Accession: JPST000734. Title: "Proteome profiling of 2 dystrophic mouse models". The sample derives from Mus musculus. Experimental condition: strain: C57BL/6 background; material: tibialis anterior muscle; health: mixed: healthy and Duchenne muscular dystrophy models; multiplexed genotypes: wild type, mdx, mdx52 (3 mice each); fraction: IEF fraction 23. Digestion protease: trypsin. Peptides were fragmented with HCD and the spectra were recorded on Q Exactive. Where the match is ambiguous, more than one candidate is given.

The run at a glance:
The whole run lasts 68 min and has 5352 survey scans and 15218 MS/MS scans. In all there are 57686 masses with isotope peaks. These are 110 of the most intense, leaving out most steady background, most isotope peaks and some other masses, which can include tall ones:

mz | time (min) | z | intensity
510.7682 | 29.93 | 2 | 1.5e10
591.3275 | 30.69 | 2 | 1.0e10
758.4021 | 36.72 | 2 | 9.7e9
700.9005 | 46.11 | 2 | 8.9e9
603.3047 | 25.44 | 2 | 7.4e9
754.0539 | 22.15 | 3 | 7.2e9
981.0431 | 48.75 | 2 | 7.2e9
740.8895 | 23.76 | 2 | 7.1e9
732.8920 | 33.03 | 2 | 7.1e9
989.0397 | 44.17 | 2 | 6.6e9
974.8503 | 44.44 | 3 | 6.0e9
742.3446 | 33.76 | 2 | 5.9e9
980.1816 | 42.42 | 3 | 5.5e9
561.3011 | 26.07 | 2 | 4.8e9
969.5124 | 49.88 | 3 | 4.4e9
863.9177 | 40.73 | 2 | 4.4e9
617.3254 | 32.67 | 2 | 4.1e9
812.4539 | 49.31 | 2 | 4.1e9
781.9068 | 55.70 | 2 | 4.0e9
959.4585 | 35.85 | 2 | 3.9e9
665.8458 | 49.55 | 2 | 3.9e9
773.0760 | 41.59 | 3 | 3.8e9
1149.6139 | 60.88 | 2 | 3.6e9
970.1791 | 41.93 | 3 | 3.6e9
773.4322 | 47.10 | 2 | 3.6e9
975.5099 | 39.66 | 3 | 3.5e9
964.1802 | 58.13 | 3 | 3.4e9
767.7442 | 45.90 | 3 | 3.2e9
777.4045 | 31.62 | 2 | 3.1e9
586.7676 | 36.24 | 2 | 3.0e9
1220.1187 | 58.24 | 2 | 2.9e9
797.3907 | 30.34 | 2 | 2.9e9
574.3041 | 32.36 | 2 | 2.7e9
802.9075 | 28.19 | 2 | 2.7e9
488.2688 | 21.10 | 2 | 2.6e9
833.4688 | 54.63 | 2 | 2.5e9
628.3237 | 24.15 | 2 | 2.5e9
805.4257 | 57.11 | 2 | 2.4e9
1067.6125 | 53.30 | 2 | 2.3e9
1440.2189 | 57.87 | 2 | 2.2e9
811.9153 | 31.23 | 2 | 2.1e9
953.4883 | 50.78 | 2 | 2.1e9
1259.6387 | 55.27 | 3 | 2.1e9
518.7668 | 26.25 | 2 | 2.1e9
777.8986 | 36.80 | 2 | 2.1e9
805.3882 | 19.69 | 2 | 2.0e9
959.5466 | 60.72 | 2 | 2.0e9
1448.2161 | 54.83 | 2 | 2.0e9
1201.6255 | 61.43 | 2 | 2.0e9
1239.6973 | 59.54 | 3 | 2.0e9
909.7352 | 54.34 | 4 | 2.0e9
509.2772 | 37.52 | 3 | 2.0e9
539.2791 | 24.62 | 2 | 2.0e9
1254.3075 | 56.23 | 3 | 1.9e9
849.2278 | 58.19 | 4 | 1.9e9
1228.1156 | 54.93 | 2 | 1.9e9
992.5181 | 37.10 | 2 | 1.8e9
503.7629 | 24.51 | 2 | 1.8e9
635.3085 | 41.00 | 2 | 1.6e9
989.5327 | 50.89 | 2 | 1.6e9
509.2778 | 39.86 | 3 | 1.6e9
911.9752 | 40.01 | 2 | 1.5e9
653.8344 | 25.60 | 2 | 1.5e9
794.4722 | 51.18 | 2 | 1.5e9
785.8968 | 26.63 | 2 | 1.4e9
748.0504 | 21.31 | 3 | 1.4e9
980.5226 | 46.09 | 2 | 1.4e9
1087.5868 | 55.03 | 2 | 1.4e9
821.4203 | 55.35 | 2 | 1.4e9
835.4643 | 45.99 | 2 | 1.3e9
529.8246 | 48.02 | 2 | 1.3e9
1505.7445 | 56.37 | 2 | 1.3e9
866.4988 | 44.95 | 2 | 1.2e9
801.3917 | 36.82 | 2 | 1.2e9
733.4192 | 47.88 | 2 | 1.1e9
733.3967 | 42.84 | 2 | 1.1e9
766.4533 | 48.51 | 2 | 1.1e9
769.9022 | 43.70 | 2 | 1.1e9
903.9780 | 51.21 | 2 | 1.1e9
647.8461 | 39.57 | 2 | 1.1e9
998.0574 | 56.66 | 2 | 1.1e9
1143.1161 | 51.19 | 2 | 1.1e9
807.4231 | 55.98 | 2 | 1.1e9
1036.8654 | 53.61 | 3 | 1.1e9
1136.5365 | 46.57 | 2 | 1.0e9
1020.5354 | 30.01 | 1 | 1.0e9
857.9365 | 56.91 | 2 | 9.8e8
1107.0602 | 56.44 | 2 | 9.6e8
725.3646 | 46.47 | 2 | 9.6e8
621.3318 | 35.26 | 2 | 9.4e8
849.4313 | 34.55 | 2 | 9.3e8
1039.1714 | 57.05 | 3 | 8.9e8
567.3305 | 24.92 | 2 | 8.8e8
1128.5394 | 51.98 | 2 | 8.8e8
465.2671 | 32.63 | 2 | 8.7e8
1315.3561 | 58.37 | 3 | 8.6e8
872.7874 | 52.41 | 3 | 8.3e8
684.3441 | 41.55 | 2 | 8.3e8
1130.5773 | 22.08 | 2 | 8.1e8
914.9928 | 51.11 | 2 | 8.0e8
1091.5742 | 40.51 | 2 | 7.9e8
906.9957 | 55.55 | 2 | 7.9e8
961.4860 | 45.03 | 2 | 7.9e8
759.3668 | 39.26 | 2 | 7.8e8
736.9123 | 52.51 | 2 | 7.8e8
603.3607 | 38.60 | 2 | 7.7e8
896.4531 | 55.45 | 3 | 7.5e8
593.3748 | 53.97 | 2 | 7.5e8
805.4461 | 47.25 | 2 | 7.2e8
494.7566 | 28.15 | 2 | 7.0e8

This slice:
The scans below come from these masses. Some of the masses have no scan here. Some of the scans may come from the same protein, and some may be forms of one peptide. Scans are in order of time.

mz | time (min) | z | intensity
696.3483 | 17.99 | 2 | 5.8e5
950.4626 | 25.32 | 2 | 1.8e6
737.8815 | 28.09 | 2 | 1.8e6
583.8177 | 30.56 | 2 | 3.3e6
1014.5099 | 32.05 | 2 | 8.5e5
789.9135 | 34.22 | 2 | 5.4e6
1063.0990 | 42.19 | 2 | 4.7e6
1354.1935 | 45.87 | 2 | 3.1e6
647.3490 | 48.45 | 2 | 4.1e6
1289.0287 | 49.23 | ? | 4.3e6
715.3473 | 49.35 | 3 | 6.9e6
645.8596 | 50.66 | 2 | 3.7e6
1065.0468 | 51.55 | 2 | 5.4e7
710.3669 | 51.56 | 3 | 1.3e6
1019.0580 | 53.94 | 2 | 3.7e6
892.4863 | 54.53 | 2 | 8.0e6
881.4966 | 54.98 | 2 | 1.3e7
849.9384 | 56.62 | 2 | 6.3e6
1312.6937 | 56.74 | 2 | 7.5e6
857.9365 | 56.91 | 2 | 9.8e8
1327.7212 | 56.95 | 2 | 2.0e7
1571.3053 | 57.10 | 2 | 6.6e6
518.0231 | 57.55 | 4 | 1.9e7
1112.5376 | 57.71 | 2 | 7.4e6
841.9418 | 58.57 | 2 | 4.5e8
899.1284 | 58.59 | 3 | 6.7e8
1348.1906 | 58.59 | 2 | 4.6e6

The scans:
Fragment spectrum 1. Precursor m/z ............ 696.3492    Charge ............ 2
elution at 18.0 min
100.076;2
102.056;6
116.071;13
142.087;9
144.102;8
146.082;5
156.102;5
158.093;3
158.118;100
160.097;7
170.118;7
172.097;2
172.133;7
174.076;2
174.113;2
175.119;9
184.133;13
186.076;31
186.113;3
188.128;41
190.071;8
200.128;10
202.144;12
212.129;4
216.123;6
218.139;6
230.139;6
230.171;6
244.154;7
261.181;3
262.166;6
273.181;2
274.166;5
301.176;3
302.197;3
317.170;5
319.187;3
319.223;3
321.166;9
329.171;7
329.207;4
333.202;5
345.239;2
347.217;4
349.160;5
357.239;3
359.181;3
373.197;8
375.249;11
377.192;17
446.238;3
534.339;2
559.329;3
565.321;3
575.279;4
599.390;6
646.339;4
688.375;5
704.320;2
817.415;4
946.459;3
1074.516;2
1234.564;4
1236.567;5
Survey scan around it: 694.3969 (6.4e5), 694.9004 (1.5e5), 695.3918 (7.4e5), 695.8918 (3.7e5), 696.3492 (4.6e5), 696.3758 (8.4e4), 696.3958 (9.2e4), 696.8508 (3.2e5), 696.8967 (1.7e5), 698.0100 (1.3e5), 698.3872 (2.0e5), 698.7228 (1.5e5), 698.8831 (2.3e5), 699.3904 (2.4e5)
Plausible peptides:
1. (+229.16)-SEELERDER [strong]
What each peak is: 102.056: imm. E, 158.093: y1-NH3, 175.119: y1, 230.171: cleaved tag, 446.238: b2, 575.279: b3, 688.375: b4, 704.320: y5, 817.415: b5, 946.459: y7

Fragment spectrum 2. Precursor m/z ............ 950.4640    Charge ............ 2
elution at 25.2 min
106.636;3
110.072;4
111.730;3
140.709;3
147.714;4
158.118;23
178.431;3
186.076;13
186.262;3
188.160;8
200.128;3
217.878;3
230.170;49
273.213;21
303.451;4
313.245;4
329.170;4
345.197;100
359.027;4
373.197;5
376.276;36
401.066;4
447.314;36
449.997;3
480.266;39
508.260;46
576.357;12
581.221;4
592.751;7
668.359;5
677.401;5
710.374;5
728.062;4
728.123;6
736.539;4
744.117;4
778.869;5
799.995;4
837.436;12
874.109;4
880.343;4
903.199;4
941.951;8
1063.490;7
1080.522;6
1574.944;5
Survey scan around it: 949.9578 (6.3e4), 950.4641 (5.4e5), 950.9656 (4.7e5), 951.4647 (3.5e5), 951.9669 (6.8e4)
Plausible peptides:
1. (+229.16)-DYPSQENC(+57.02)TEAK(+229.16) [very strong]
What each peak is: 230.170: cleaved tag, 345.197: b1, 376.276: y1, 447.314: y2, 480.266: a2, 508.260: b2, 576.357: y3, 677.401: y4, 837.436: y5, 941.951: p-NH3++, 1063.490: b7, 1080.522: y7

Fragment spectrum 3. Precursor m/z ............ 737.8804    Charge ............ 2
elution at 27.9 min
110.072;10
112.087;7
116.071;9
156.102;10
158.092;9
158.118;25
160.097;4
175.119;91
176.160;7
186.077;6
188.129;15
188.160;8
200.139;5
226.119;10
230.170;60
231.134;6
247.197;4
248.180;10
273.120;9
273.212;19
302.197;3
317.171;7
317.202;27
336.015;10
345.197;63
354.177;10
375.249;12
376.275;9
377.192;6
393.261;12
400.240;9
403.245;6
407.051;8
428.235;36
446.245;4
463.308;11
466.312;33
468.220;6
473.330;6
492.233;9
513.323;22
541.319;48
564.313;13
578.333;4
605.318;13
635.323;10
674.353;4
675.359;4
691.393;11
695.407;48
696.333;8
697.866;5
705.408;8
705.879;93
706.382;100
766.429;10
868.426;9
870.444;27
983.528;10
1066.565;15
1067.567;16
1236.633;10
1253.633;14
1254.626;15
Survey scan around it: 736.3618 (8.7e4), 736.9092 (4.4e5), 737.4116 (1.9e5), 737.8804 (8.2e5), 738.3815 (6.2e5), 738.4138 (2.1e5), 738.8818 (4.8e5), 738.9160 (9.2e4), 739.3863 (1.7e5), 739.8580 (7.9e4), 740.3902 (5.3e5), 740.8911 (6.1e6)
Plausible peptides:
1. (+229.16)-DM(+15.99)LPQQNIDR [strong]
What each peak is: 112.087: imm. R-NH3, 158.092: y1-NH3, 175.119: y1, 230.170: cleaved tag, 273.120: y2-NH3, 317.202: a1, 345.197: b1, 354.177: int(PQQ), 428.235: b2-CH4SO, 468.220: int(PQQN), 492.233: b2, 541.319: b3-CH4SO, 605.318: b3, 696.333: int(PQQNID), 705.879: p-CH4SO++, 706.382: p-CH4SO++ 13C, 766.429: b5-CH4SO, 870.444: y7, 983.528: y8, 1066.565: y9-CH4SO, 1067.567: y9-CH4SO 13C

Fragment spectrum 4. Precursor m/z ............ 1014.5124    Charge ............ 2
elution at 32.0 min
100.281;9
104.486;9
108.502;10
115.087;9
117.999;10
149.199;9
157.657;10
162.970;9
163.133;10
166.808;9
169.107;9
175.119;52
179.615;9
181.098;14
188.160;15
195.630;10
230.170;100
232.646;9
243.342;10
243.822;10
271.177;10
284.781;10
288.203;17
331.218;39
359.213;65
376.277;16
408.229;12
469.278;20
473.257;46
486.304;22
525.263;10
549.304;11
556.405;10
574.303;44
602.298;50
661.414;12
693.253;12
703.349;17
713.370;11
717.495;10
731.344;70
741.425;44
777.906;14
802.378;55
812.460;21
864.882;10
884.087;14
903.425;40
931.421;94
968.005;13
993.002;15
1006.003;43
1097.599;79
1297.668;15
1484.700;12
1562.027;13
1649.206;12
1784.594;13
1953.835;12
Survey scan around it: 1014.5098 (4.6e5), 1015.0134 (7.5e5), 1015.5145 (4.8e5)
Plausible peptides:
1. (+229.16)-ENEEAEPSTAPGTPTLR [very strong]
What each peak is: 175.119: y1, 230.170: cleaved tag, 271.177: y2-NH3, 288.203: y2, 331.218: a1, 359.213: b1, 469.278: y4-NH3, 473.257: b2, 486.304: y4, 549.304: y11++, 574.303: a3, 602.298: b3, 703.349: a4, 731.344: b4, 741.425: y7, 802.378: b5, 812.460: y8, 903.425: a6, 931.421: b6, 1006.003: p-NH3++, 1097.599: y11, 1297.668: y13

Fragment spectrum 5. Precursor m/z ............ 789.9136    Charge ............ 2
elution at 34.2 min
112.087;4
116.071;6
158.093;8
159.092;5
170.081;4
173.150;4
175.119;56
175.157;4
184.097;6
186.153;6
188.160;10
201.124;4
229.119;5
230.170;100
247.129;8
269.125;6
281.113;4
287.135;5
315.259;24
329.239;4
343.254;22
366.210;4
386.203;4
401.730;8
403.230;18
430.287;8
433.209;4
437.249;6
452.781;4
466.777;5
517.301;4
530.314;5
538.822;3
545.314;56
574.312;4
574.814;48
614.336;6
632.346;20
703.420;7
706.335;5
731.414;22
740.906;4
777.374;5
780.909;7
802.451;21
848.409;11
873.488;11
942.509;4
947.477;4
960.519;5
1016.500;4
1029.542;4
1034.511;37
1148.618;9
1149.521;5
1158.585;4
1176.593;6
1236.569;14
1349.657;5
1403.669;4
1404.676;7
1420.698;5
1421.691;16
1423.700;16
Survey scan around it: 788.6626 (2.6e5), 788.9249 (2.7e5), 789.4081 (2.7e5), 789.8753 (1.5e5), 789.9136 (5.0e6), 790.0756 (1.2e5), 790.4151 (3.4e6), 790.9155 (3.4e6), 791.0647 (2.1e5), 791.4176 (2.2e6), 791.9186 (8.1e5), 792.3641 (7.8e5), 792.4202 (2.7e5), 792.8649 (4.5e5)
Plausible peptides:
1. (+229.16)-LSDSVAASSEVER [very strong]
What each peak is: 112.087: imm. R-NH3, 158.093: y1-NH3, 175.119: y1, 201.124: int(EV-CO), 229.119: int(EV), 230.170: cleaved tag, 287.135: y2-NH3, 315.259: a1, 343.254: b1, 386.203: y3-NH3, 403.230: y3, 430.287: b2, 545.314: b3, 614.336: b4-H2O, 632.346: b4, 703.420: a5, 706.335: y6, 731.414: b5, 777.374: y7, 780.909: p-H2O++, 802.451: b6, 848.409: y8, 873.488: b7, 942.509: b8-H2O, 947.477: y9, 960.519: b8, 1016.500: y10-H2O, 1029.542: b9-H2O, 1034.511: y10, 1158.585: b10-H2O, 1176.593: b10, 1236.569: y12

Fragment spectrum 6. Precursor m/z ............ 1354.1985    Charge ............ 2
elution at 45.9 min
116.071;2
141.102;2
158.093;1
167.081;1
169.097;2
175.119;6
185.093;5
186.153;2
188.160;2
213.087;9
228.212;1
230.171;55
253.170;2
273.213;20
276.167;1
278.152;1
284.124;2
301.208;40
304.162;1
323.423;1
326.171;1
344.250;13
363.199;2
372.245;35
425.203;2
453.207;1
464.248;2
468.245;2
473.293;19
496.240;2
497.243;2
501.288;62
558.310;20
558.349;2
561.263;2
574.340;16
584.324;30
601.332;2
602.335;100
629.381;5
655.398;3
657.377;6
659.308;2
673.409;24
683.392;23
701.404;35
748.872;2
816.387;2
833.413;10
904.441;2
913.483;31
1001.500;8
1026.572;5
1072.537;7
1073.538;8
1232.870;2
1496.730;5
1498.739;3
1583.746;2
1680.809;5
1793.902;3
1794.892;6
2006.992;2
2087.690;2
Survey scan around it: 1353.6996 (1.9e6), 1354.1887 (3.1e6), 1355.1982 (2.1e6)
Plausible peptides:
1. (+229.16)-AAETVPDLPSPPTEAPAPASNTSTR isolated at M+1 [very strong]
What each peak is: 141.102: int(AP-CO), 158.093: y1-NH3, 167.081: int(PS-H2O), 169.097: int(AP), 175.119: y1, 185.093: int(PS), 213.087: int(PD), 230.171: cleaved tag, 273.213: a1, 276.167: y2, 301.208: b1, 326.171: int(PDL), 344.250: a2, 363.199: y3, 372.245: b2, 425.203: int(PPTE), 464.248: y4, 473.293: a3, 496.240: int(PPTEA), 501.288: b3, 561.263: y5-NH3, 574.340: a4, 584.324: b4-H2O, 602.335: b4, 673.409: a5, 683.392: b5-H2O, 701.404: b5, 748.872: y15++, 816.387: y8-NH3, 833.413: y8, 904.441: y9, 913.483: b7, 1001.500: y10, 1026.572: b8, 1072.537: y11, 1073.538: y11 13C, 1496.730: y15, 1680.809: y17, 1793.902: y18, 1794.892: y18 13C

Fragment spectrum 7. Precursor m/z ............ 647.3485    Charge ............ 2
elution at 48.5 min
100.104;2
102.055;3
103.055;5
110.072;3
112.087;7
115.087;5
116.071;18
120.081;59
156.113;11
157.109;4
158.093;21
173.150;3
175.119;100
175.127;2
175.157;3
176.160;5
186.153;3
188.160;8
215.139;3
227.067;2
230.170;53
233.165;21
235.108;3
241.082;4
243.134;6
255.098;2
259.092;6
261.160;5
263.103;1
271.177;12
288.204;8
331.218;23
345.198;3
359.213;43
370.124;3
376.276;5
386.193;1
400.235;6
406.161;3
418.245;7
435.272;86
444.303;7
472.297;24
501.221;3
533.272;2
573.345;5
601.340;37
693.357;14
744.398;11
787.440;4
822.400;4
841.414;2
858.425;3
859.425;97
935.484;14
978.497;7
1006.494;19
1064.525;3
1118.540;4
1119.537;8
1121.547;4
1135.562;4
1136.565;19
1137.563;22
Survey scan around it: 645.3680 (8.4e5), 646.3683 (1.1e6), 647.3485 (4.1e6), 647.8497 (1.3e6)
Plausible peptides:
1. (+229.16)-ELEE(+14.02)DFIR [strong]
What each peak is: 102.055: imm. E, 112.087: imm. R-NH3, 120.081: imm. F, 157.109: y1-H2O, 158.093: y1-NH3, 175.119: y1, 215.139: int(LE-CO), 230.170: cleaved tag, 233.165: int(FI-CO), 235.108: int(DF-CO), 241.082: int(E(+14.02)D-H2O), 243.134: int(LE), 259.092: int(E(+14.02)D), 261.160: int(FI), 263.103: int(DF), 271.177: y2-NH3, 288.204: y2, 331.218: a1, 359.213: b1, 386.193: int(LEE(+14.02)), 406.161: int(E(+14.02)DF), 418.245: y3-NH3, 435.272: y3, 444.303: a2, 472.297: b2, 501.221: int(LEE(+14.02)D), 533.272: y4-NH3, 573.345: a3, 601.340: b3, 693.357: y5, 744.398: b4, 822.400: y6, 841.414: b5-H2O, 859.425: b5, 935.484: y7, 978.497: a6, 1006.494: b6

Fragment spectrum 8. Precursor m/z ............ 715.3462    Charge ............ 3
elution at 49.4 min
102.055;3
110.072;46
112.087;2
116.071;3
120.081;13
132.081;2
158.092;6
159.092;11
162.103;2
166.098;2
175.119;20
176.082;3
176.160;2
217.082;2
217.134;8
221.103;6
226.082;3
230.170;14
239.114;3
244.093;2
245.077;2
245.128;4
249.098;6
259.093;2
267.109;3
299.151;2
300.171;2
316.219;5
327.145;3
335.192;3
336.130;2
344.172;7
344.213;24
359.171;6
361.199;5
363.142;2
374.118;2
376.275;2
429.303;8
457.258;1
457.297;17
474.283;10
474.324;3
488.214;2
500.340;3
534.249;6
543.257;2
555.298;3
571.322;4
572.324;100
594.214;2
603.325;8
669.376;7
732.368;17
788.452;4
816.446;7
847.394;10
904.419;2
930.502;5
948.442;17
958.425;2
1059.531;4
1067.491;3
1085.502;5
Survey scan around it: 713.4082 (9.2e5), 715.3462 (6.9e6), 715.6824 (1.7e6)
Plausible peptides:
1. (+229.16)-NLDPFNEHTDEELWR [very strong]
What each peak is: 102.055: imm. E, 110.072: imm. H, 112.087: imm. R-NH3, 120.081: imm. F, 158.092: y1-NH3, 159.092: imm. W, 175.119: y1, 217.082: int(TD), 217.134: int(PF-CO), 221.103: int(HT-H2O), 226.082: int(NE-H2O), 230.170: cleaved tag, 239.114: int(HT), 244.093: int(NE), 245.077: int(DE), 245.128: int(PF), 249.098: int(EH-H2O), 259.093: int(EE), 267.109: int(EH), 300.171: int(LW), 316.219: a1, 344.172: y2-NH3, 344.213: b1, 359.171: int(PFN), 361.199: y2, 374.118: int(DEE), 429.303: a2, 457.258: y3-NH3, 457.297: b2, 474.283: y3, 488.214: int(PFNE), 534.249: y8-H2O++, 543.257: y8++, 555.298: b3-NH3, 572.324: b3, 603.325: y4, 669.376: b4, 732.368: y5, 788.452: a5, 816.446: b5, 847.394: y6, 948.442: y7, 1059.531: b7, 1067.491: y8-H2O, 1085.502: y8

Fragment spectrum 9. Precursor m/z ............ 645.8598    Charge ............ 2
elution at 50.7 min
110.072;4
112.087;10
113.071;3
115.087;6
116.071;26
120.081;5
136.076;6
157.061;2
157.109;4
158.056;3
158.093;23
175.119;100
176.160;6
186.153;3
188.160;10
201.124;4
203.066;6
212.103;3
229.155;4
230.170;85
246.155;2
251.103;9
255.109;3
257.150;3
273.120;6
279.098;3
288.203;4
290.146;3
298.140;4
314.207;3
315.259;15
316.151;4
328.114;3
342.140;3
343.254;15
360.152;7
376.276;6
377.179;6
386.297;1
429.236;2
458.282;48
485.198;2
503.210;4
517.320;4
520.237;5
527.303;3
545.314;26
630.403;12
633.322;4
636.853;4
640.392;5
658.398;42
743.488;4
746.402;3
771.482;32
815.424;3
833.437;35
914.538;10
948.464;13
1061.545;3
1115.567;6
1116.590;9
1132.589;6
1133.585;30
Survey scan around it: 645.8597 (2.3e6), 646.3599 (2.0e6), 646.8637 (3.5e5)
Plausible peptides:
1. (+229.16)-IDSLLE(+14.02)SDR [strong]
What each peak is: 112.087: imm. R-NH3, 157.109: y1-H2O, 158.093: y1-NH3, 175.119: y1, 201.124: int(SL), 203.066: int(DS), 229.155: int(LE(+14.02)-CO), 230.170: cleaved tag, 257.150: int(LE(+14.02)), 273.120: y2-NH3, 290.146: y2, 298.140: int(DSL-H2O), 314.207: int(SLL), 315.259: a1, 316.151: int(DSL), 343.254: b1, 360.152: y3-NH3, 377.179: y3, 429.236: int(DSLL), 458.282: b2, 503.210: y4-NH3, 517.320: a3, 520.237: y4, 527.303: b3-H2O, 545.314: b3, 630.403: a4, 633.322: y5, 636.853: p-H2O++, 640.392: b4-H2O, 658.398: b4, 743.488: a5, 746.402: y6, 771.482: b5, 815.424: y7-H2O, 833.437: y7, 914.538: b6, 948.464: y8, 1116.590: b8

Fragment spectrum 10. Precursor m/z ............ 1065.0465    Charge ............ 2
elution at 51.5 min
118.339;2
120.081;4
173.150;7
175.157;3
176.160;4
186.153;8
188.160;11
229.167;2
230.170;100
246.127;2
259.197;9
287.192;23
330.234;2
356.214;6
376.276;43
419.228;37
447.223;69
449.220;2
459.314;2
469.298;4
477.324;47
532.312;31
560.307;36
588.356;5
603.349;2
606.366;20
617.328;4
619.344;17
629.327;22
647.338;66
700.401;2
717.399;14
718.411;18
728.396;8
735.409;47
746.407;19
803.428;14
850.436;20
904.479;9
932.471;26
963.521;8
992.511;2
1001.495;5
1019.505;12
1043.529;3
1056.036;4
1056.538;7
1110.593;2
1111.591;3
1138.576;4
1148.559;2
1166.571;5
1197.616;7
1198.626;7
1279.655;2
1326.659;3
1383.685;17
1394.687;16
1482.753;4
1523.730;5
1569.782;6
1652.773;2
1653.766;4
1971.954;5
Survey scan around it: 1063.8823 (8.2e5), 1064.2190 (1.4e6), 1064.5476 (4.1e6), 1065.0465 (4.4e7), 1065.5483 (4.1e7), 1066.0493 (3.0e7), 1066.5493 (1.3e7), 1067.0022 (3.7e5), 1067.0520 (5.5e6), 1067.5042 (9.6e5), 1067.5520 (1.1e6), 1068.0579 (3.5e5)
Plausible peptides:
1. (+229.16)-GC(+57.02)LSVGESFLDEETK(+229.16) [very strong]
What each peak is: 120.081: imm. F, 230.170: cleaved tag, 259.197: a1, 287.192: b1, 376.276: y1, 419.228: a2, 447.223: b2, 459.314: y2-H2O, 477.324: y2, 532.312: a3, 560.307: b3, 588.356: y3-H2O, 606.366: y3, 619.344: a4, 629.327: b4-H2O, 647.338: b4, 717.399: y4-H2O, 718.411: a5, 728.396: b5-H2O, 735.409: y4, 746.407: b5, 803.428: b6, 850.436: y5, 904.479: a7, 932.471: b7, 963.521: y6, 1001.495: b8-H2O, 1019.505: b8, 1056.036: p-H2O++, 1056.538: p-NH3++, 1110.593: y7, 1138.576: a9, 1148.559: b9-H2O, 1166.571: b9, 1197.616: y8, 1198.626: y8 13C, 1279.655: b10, 1326.659: y9, 1383.685: y10, 1394.687: b11, 1482.753: y11, 1523.730: b12, 1569.782: y12, 1652.773: b13, 1653.766: b13 13C

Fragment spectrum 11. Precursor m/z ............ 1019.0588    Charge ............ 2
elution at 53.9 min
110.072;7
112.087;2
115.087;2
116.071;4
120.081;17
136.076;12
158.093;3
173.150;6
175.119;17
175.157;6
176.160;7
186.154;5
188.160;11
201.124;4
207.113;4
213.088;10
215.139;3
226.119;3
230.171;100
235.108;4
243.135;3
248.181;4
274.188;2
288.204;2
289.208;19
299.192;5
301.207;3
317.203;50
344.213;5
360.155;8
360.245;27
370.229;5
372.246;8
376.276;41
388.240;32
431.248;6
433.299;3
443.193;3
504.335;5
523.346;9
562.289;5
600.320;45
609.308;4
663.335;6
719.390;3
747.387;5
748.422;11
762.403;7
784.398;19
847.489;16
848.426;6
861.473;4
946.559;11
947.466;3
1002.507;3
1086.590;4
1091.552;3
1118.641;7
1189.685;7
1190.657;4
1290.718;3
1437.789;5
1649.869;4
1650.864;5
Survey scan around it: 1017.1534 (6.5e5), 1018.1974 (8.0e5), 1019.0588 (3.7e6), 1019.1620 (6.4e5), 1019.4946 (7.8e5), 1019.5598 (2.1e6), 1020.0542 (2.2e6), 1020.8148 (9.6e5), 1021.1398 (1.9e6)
Plausible peptides:
1. (+229.16)-SAPDFTATAVVD(-18.01)GAFK(+229.16) [strong]
What each peak is: 120.081: imm. F, 213.088: int(PD), 230.171: cleaved tag, 289.208: a1, 317.203: b1, 360.155: int(PDF), 360.245: a2, 370.229: b2-H2O, 376.276: y1, 388.240: b2, 523.346: y2, 600.320: b4, 719.390: y12++, 747.387: b5, 748.422: y5, 847.489: y6, 848.426: b6, 946.559: y7, 1002.507: b8-H2O, 1091.552: b9, 1118.641: y9, 1189.685: y10, 1290.718: y11, 1437.789: y12, 1649.869: y14, 1650.864: y14 13C

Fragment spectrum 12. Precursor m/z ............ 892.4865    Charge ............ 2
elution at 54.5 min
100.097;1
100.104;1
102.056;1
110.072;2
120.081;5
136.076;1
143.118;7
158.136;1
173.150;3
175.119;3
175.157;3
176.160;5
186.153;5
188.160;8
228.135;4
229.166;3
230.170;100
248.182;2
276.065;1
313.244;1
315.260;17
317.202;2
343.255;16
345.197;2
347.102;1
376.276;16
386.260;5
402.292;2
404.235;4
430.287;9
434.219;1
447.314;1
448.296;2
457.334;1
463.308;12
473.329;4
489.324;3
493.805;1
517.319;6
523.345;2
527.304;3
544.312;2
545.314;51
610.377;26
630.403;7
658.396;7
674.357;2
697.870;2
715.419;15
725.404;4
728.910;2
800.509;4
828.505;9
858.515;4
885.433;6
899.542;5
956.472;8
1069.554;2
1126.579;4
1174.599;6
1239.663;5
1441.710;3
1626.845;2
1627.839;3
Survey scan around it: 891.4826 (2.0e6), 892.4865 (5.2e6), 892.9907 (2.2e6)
Plausible peptides:
1. (+229.16)-ISDLGLAC(+57.02)DFSK(+229.16) [very strong]
What each peak is: 120.081: imm. F, 230.170: cleaved tag, 276.065: int(C(+57.02)D), 315.260: a1, 343.255: b1, 347.102: int(AC(+57.02)D), 376.276: y1, 402.292: a2, 430.287: b2, 463.308: y2, 517.319: a3, 527.304: b3-H2O, 545.314: b3, 610.377: y3, 630.403: a4, 658.396: b4, 715.419: b5, 725.404: y4, 800.509: a6, 828.505: b6, 885.433: y5, 899.542: b7, 956.472: y6, 1069.554: y7, 1126.579: y8, 1174.599: b9, 1239.663: y9, 1441.710: y11

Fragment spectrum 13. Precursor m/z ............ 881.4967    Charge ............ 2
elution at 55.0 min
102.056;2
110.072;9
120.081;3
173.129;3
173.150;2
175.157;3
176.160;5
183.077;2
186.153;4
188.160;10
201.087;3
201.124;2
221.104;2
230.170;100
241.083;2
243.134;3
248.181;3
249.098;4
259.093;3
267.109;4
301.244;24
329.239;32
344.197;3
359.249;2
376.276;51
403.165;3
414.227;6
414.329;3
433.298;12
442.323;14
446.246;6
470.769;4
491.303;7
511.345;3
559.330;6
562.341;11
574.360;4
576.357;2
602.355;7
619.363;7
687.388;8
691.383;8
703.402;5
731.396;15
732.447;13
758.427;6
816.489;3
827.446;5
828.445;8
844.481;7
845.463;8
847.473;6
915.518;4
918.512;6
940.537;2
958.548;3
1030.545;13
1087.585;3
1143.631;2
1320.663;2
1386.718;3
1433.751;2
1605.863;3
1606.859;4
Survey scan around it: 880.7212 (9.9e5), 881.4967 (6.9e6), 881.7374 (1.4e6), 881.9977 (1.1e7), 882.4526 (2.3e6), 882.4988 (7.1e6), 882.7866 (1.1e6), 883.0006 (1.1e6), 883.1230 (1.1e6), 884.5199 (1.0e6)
Plausible peptides:
1. (+229.16)-VLC(+57.02)ELADLQDK(+229.16) [very strong]
What each peak is: 102.056: imm. E, 230.170: cleaved tag, 243.134: int(EL), 301.244: a1, 329.239: b1, 359.249: y1-NH3, 376.276: y1, 403.165: int(LC(+57.02)E), 414.329: a2, 442.323: b2, 491.303: y2, 574.360: a3, 602.355: b3, 619.363: y3, 703.402: a4, 731.396: b4, 732.447: y4, 816.489: a5, 844.481: b5, 847.473: y5, 915.518: b6, 918.512: y6, 1030.545: b7, 1143.631: b8, 1320.663: y9, 1386.718: b10, 1433.751: y10

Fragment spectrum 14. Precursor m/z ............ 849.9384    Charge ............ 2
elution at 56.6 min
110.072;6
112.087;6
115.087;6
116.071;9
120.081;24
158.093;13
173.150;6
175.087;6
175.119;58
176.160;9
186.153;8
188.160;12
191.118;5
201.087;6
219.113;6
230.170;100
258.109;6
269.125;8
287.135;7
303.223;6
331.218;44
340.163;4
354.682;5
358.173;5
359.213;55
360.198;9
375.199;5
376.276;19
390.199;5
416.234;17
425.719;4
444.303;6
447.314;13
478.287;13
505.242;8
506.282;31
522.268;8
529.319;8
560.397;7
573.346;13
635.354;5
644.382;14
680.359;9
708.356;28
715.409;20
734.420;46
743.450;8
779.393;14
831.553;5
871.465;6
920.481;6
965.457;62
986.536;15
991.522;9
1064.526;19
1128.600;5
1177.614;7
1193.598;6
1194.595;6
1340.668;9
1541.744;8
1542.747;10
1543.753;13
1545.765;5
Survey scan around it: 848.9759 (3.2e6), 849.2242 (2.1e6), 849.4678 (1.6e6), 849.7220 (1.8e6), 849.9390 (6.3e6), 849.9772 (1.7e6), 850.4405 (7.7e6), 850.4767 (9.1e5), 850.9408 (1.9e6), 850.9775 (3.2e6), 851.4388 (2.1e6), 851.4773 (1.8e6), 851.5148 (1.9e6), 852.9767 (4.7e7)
Plausible peptides:
1. (+229.16)-EFW(+15.99)AADVIFAER [strong]
What each peak is: 112.087: imm. R-NH3, 120.081: imm. F, 158.093: y1-NH3, 175.119: y1, 191.118: int(FA-CO), 201.087: int(AE), 219.113: int(FA), 230.170: cleaved tag, 258.109: int(AAD), 287.135: y2-NH3, 331.218: a1, 358.173: y3-NH3, 359.213: b1, 375.199: y3, 478.287: a2, 505.242: y4-NH3, 506.282: b2, 522.268: y4, 635.354: y5, 680.359: a3, 708.356: b3, 734.420: y6, 779.393: b4, 920.481: y8, 965.457: b6, 991.522: y9, 1064.526: b7, 1177.614: b8, 1193.598: y10, 1194.595: y10 13C, 1340.668: y11

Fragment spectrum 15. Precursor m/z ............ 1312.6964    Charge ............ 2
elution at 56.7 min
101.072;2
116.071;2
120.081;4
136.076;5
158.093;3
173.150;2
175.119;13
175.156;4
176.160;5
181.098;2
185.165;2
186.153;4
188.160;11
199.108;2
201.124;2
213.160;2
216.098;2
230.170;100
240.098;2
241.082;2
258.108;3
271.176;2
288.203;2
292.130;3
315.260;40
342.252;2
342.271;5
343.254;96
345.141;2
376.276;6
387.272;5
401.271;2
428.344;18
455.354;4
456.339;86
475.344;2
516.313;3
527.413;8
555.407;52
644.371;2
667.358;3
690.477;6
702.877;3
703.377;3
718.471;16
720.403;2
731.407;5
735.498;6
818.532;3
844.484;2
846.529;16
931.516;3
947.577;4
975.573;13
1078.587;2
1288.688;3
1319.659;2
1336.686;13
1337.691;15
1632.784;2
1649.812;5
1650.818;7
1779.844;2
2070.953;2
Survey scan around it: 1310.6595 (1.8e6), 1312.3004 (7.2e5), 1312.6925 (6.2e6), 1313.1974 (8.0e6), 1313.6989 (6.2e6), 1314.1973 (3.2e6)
Plausible peptides:
1. (+229.16)-LIVYQEPTDGNSFSLSQEVLR [very strong]
What each peak is: 101.072: imm. Q, 120.081: imm. F, 136.076: imm. Y, 158.093: y1-NH3, 175.119: y1, 181.098: int(PT-H2O), 185.165: int(IV-CO), 199.108: int(PT), 201.124: int(SL), 213.160: int(IV), 216.098: int(SQ), 230.170: cleaved tag, 240.098: int(QE-H2O), 258.108: int(QE), 271.176: y2-NH3, 288.203: y2, 292.130: int(YQ), 315.260: a1, 343.254: b1, 345.141: int(SQE), 387.272: y3, 428.344: a2, 456.339: b2, 516.313: y4, 527.413: a3, 555.407: b3, 644.371: y5, 690.477: a4, 718.471: b4, 731.407: y6, 818.532: a5, 844.484: y7, 846.529: b5, 931.516: y8, 947.577: a6, 975.573: b6, 1078.587: y9, 1288.688: b9, 1319.659: y12-NH3, 1336.686: y12, 1337.691: y12 13C, 1632.784: y15-NH3, 1649.812: y15, 1650.818: y15 13C

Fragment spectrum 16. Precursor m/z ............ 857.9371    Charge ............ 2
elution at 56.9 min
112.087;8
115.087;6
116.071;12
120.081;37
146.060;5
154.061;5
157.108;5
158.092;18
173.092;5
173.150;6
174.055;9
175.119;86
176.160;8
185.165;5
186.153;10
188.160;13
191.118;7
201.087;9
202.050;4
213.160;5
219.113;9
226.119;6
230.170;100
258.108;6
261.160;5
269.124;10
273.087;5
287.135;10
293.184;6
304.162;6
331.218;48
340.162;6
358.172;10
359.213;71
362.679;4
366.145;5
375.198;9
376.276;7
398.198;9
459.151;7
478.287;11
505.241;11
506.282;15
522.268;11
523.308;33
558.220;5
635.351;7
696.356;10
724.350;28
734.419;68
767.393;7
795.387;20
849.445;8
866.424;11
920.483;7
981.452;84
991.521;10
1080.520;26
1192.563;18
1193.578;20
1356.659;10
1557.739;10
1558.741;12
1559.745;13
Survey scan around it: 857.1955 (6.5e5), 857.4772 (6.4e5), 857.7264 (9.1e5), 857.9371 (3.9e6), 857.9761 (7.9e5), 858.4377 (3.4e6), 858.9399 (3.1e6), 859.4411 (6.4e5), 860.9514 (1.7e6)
Relative to scan 14, the neutral mass is about 16.00 Da heavier. The peaks in common include scan 14's b2, y1, y3, y4, y5, y6, y8 and y9. Moved by the same mass: scan 14's b3 to 724.350, b4 to 795.387, b6 to 981.452, b7 to 1080.520, y11 to 1356.659.
Plausible peptides:
1. (+229.16)-EFW(+31.99)AADVIFAER [strong]
What each peak is: 112.087: imm. R-NH3, 120.081: imm. F, 157.108: y1-H2O, 158.092: y1-NH3, 173.092: int(AE-CO), 175.119: y1, 185.165: int(VI-CO), 191.118: int(FA-CO), 201.087: int(AE), 213.160: int(VI), 219.113: int(FA), 230.170: cleaved tag, 258.108: int(AAD), 261.160: int(IF), 287.135: y2-NH3, 304.162: y2, 331.218: a1, 358.172: y3-NH3, 359.213: b1, 366.145: int(FW(+31.99)), 375.198: y3, 478.287: a2, 505.241: y4-NH3, 506.282: b2, 522.268: y4, 635.351: y5, 696.356: a3, 724.350: b3, 734.419: y6, 767.393: a4, 795.387: b4, 849.445: y7, 866.424: b5, 920.483: y8, 981.452: b6, 991.521: y9, 1080.520: b7, 1192.563: y10-NH3, 1356.659: y11

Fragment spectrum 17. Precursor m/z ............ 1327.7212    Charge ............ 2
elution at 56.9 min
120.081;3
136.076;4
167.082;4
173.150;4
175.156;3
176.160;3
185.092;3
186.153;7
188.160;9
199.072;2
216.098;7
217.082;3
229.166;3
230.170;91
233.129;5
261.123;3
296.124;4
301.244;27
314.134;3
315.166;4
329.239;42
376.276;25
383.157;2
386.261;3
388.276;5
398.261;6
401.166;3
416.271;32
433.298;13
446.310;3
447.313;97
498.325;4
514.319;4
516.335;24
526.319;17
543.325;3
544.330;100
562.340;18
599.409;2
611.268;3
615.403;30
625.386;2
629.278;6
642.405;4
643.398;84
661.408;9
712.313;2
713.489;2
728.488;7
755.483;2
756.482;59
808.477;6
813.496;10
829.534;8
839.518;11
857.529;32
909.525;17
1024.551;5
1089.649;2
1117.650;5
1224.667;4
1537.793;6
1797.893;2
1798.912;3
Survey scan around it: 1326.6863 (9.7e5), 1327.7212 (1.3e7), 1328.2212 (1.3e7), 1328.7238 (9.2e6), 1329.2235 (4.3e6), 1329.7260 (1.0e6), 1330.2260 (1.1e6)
Plausible peptides:
1. (+229.16)-VSQVLTPYPSESLDTFVDAK(+229.16) [very strong]
What each peak is: 120.081: imm. F, 136.076: imm. Y, 167.082: int(PS-H2O), 185.092: int(PS), 199.072: int(SE-H2O), 216.098: int(SQ), 217.082: int(SE), 230.170: cleaved tag, 233.129: int(PY-CO), 261.123: int(PY), 296.124: int(PSE-H2O), 301.244: a1, 314.134: int(PSE), 315.166: int(SQV), 329.239: b1, 376.276: y1, 388.276: a2, 398.261: b2-H2O, 401.166: int(PSES), 416.271: b2, 447.313: y2, 516.335: a3, 526.319: b3-H2O, 544.330: b3, 562.340: y3, 615.403: a4, 625.386: b4-H2O, 629.278: int(PSESLD), 643.398: b4, 661.408: y4, 728.488: a5, 756.482: b5, 808.477: y5, 829.534: a6, 839.518: b6-H2O, 857.529: b6, 909.525: y6, 1024.551: y7, 1089.649: a8, 1117.650: b8, 1224.667: y9, 1537.793: y12

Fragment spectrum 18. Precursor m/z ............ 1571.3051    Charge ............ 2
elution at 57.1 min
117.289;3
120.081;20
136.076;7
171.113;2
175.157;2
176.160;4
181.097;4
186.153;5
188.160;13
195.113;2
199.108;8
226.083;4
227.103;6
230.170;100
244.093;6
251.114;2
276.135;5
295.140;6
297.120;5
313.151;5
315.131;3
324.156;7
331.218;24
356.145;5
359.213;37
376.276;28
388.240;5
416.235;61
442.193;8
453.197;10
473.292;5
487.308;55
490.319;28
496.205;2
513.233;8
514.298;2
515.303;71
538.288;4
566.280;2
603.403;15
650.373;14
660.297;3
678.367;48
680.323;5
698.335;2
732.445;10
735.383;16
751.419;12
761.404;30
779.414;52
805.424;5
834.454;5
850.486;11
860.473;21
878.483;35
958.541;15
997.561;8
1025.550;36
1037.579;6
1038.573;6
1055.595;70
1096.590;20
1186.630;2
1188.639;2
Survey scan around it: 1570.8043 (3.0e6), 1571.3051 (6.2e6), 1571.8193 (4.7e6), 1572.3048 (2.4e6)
Plausible peptides:
1. (+229.16)-EGVYTVFAPTNEAFQAMPPEELNK(+229.16) isolated at M+1 [strong]
What each peak is: 120.081: imm. F, 136.076: imm. Y, 171.113: int(PT-CO), 181.097: int(PT-H2O), 195.113: int(PP), 199.108: int(PT), 226.083: int(NE-H2O), 227.103: int(PE), 230.170: cleaved tag, 244.093: int(NE), 276.135: int(FQ), 295.140: int(PTN-H2O), 297.120: int(NEA-H2O), 313.151: int(PTN), 315.131: int(NEA), 324.156: int(PPE), 331.218: a1, 356.145: int(PEE), 359.213: b1, 376.276: y1, 388.240: a2, 416.235: b2, 442.193: int(PTNE), 453.197: int(PPEE), 473.292: y2-NH3, 487.308: a3, 490.319: y2, 513.233: int(PTNEA), 515.303: b3, 566.280: int(PPEEL), 603.403: y3, 650.373: a4, 660.297: int(PTNEAF), 678.367: b4, 680.323: int(PPEELN), 732.445: y4, 751.419: a5, 761.404: b5-H2O, 779.414: b5, 850.486: a6, 860.473: b6-H2O, 878.483: b6, 958.541: y6, 997.561: a7, 1025.550: b7, 1037.579: y7-H2O, 1038.573: y7-NH3, 1055.595: y7, 1096.590: b8, 1186.630: y8

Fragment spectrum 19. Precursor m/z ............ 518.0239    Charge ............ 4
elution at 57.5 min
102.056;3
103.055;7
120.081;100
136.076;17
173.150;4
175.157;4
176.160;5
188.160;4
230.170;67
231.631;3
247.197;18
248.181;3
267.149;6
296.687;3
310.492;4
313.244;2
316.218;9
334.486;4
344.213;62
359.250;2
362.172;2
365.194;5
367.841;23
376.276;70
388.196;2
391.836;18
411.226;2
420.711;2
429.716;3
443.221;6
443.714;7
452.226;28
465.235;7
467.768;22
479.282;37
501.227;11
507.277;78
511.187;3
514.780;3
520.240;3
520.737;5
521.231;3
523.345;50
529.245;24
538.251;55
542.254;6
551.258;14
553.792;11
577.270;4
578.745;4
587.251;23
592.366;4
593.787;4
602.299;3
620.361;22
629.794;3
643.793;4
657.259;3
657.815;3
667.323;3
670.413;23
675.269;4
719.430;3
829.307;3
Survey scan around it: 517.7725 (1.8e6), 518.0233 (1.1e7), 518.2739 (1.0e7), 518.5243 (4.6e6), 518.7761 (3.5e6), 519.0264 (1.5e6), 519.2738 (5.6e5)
Plausible peptides: no reliable match

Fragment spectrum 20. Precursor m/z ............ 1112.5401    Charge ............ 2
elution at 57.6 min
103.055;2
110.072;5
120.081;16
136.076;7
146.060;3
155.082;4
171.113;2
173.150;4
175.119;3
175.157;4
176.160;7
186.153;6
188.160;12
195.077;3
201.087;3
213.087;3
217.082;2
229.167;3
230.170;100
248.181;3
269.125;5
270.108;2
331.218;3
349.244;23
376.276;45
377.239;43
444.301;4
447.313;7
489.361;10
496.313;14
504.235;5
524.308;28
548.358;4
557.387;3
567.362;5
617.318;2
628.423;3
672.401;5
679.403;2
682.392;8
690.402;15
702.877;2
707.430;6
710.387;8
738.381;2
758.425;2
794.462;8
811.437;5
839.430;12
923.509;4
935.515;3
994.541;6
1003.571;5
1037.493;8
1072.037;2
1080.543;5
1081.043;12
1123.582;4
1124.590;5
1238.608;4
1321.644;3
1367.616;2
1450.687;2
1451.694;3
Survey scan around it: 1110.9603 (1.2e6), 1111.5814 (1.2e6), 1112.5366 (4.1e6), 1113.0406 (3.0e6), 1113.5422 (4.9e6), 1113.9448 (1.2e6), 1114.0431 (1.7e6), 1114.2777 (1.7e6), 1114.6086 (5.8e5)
Plausible peptides:
1. (+229.16)-FFWEM(+15.99)DEAESW(+31.99)IK(+229.16) [strong]
What each peak is: 120.081: imm. F, 201.087: int(EA), 217.082: int(ES), 230.170: cleaved tag, 349.244: a1, 376.276: y1, 377.239: b1, 489.361: y2, 496.313: a2, 524.308: b2, 682.392: a3, 690.402: y3-NH3, 707.430: y3, 710.387: b3, 794.462: y4, 811.437: a4, 839.430: b4, 923.509: y5, 994.541: y6, 1037.493: b6-CH4SO, 1080.543: p-CH4SO++, 1123.582: y7, 1124.590: y7 13C, 1238.608: y8, 1321.644: y9-CH4SO, 1450.687: y10-CH4SO, 1451.694: y10-CH4SO 13C

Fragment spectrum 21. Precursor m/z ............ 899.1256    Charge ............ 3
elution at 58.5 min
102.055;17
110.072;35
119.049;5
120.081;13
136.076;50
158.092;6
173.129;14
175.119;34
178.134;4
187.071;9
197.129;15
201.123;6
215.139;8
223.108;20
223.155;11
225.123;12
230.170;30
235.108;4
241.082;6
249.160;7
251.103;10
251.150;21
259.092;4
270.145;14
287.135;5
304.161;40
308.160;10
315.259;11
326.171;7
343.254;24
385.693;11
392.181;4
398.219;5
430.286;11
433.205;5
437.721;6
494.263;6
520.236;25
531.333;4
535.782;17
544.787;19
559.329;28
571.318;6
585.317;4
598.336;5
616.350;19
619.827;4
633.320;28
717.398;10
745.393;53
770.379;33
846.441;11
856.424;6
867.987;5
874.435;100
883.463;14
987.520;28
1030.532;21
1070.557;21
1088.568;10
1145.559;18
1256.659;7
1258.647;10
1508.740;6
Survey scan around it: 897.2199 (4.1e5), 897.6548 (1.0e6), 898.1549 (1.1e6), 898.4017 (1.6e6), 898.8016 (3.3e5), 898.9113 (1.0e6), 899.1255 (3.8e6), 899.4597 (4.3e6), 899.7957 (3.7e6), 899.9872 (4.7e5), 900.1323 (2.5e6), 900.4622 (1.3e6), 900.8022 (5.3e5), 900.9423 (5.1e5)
Plausible peptides:
1. (+229.16)-ISEGEELTVSYIDFLHLSEER [very strong]
What each peak is: 102.055: imm. E, 110.072: imm. H, 120.081: imm. F, 136.076: imm. Y, 158.092: y1-NH3, 173.129: int(TV-CO), 175.119: y1, 187.071: int(EG), 197.129: int(LT-H2O), 201.123: int(TV), 215.139: int(LT), 223.108: int(SY-CO), 223.155: int(LH-CO), 230.170: cleaved tag, 241.082: int(EE-H2O), 251.103: int(SY), 251.150: int(LH), 259.092: int(EE), 287.135: y2-NH3, 304.161: y2, 308.160: y5-H2O++, 315.259: a1, 343.254: b1, 385.693: y6++, 392.181: int(YID), 398.219: int(FLH), 430.286: b2, 433.205: y3, 520.236: y4, 531.333: a3, 559.329: b3, 598.336: b4-H2O, 616.350: b4, 633.320: y5, 717.398: a5, 745.393: b5, 770.379: y6, 846.441: a6, 856.424: b6-H2O, 874.435: b6, 883.463: y7, 987.520: b7, 1030.532: y8, 1070.557: b8-H2O, 1088.568: b8, 1145.559: y9, 1256.659: b10-H2O, 1258.647: y10, 1508.740: y12

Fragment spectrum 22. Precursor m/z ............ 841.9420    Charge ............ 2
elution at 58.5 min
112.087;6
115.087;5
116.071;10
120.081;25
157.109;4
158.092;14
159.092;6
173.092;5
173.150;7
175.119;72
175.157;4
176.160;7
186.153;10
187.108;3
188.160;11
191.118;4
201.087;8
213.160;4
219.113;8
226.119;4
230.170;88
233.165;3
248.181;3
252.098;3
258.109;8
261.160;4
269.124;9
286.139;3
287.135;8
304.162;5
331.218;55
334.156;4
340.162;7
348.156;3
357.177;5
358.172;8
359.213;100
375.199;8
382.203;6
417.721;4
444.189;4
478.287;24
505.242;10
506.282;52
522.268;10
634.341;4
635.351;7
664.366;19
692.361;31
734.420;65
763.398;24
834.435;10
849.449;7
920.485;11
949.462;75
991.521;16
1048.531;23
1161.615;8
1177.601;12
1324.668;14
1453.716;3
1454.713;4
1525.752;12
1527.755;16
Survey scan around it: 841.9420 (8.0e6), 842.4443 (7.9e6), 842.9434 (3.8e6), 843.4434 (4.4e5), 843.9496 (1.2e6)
Against scan 14, this peptide measures about 15.99 Da lighter. Shared peaks include that scan's b2, y1, y3, y4, y5, y6, y8 and y9. Shifted by that mass: that scan's b3 to 692.361, b4 to 763.398, b6 to 949.462, b7 to 1048.531, b8 to 1161.615.
Plausible peptides:
1. (+229.16)-EFWAADVIFAER [very strong]
What each peak is: 112.087: imm. R-NH3, 120.081: imm. F, 157.109: y1-H2O, 158.092: y1-NH3, 159.092: imm. W, 173.092: int(AE-CO), 175.119: y1, 191.118: int(FA-CO), 201.087: int(AE), 213.160: int(VI), 219.113: int(FA), 230.170: cleaved tag, 233.165: int(IF-CO), 258.109: int(AAD), 261.160: int(IF), 286.139: int(ADV), 287.135: y2-NH3, 304.162: y2, 331.218: a1, 334.156: int(FW), 348.156: int(FAE), 357.177: int(AADV), 358.172: y3-NH3, 359.213: b1, 375.199: y3, 444.189: int(WAAD), 478.287: a2, 505.242: y4-NH3, 506.282: b2, 522.268: y4, 635.351: y5, 664.366: a3, 692.361: b3, 734.420: y6, 763.398: b4, 834.435: b5, 849.449: y7, 920.485: y8, 949.462: b6, 991.521: y9, 1048.531: b7, 1161.615: b8, 1177.601: y10, 1324.668: y11

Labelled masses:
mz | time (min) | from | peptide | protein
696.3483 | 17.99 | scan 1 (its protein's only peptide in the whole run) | (+229.16)-SEELERDER | Zc3h13 (rests on one peptide)
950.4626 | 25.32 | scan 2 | (+229.16)-DYPSQENC(+57.02)TEAK(+229.16) | Macf1
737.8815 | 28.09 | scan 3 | (+229.16)-DM(+15.99)LPQQNIDR | Sting1
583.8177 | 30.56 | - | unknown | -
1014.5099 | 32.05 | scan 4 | (+229.16)-ENEEAEPSTAPGTPTLR | Abcc4
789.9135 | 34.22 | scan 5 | (+229.16)-LSDSVAASSEVER | Trip11
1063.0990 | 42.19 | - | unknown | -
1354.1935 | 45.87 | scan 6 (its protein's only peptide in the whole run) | (+229.16)-AAETVPDLPSPPTEAPAPASNTSTR isolated at M+1 | Tom1l2 (rests on one peptide)
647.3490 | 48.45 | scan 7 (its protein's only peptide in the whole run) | (+229.16)-ELEE(+14.02)DFIR | Cotl1 (rests on one peptide)
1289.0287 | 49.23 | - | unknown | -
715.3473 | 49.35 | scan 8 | (+229.16)-NLDPFNEHTDEELWR | Abcc4
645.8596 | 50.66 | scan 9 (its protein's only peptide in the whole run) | (+229.16)-IDSLLE(+14.02)SDR | Clu (rests on one peptide)
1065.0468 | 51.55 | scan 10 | (+229.16)-GC(+57.02)LSVGESFLDEETK(+229.16) | Ttn
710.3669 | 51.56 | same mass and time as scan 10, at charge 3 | (+229.16)-GC(+57.02)LSVGESFLDEETK(+229.16) | Ttn
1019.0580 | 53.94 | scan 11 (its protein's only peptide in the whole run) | (+229.16)-SAPDFTATAVVD(-18.01)GAFK(+229.16) | Prdx2 (rests on one peptide)
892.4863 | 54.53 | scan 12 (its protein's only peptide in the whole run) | (+229.16)-ISDLGLAC(+57.02)DFSK(+229.16) | Grk2 (or a close relative) (rests on one peptide)
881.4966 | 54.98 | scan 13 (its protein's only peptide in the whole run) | (+229.16)-VLC(+57.02)ELADLQDK(+229.16) | Tcp1 (rests on one peptide)
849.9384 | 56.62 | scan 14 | (+229.16)-EFW(+15.99)AADVIFAER | Smyd1
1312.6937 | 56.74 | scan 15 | (+229.16)-LIVYQEPTDGNSFSLSQEVLR | Sting1
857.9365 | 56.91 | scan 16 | (+229.16)-EFW(+31.99)AADVIFAER | Smyd1
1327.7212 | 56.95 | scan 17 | (+229.16)-VSQVLTPYPSESLDTFVDAK(+229.16) | Ttn
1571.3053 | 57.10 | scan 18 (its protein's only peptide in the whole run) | (+229.16)-EGVYTVFAPTNEAFQAMPPEELNK(+229.16) isolated at M+1 | Tgfbi (rests on one peptide)
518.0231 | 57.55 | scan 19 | unknown | -
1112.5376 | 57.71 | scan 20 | (+229.16)-FFWEM(+15.99)DEAESW(+31.99)IK(+229.16) | Sptb
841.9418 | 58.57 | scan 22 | (+229.16)-EFWAADVIFAER | Smyd1
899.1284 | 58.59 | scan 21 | (+229.16)-ISEGEELTVSYIDFLHLSEER | Smyd1
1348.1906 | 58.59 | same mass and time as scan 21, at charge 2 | (+229.16)-ISEGEELTVSYIDFLHLSEER | Smyd1

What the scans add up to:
- Scans 3 and 15: 2 peptides of Stimulator of interferon genes protein (Sting1, Q3TBT3). These scans cover residues 222-231 and 310-330 of its 378 residues.
- Scans 4 and 8: 2 peptides of ATP-binding cassette sub-family C member 4 (Abcc4, E9Q236). These scans cover residues 634-650 and 1134-1148 of its 1325 residues.
- Scans 10 and 17: 2 peptides of Isoform 3 of Titin (Ttn, A2ASS6-3). These scans cover residues 3644-3658 and 3831-3850 of its 5508 residues.
- Scans 14, 16, 21 and 22: 2 peptides of Histone-lysine N-methyltransferase Smyd1 (Smyd1, P97443). These scans cover residues 26-37 and 242-262 of its 490 residues.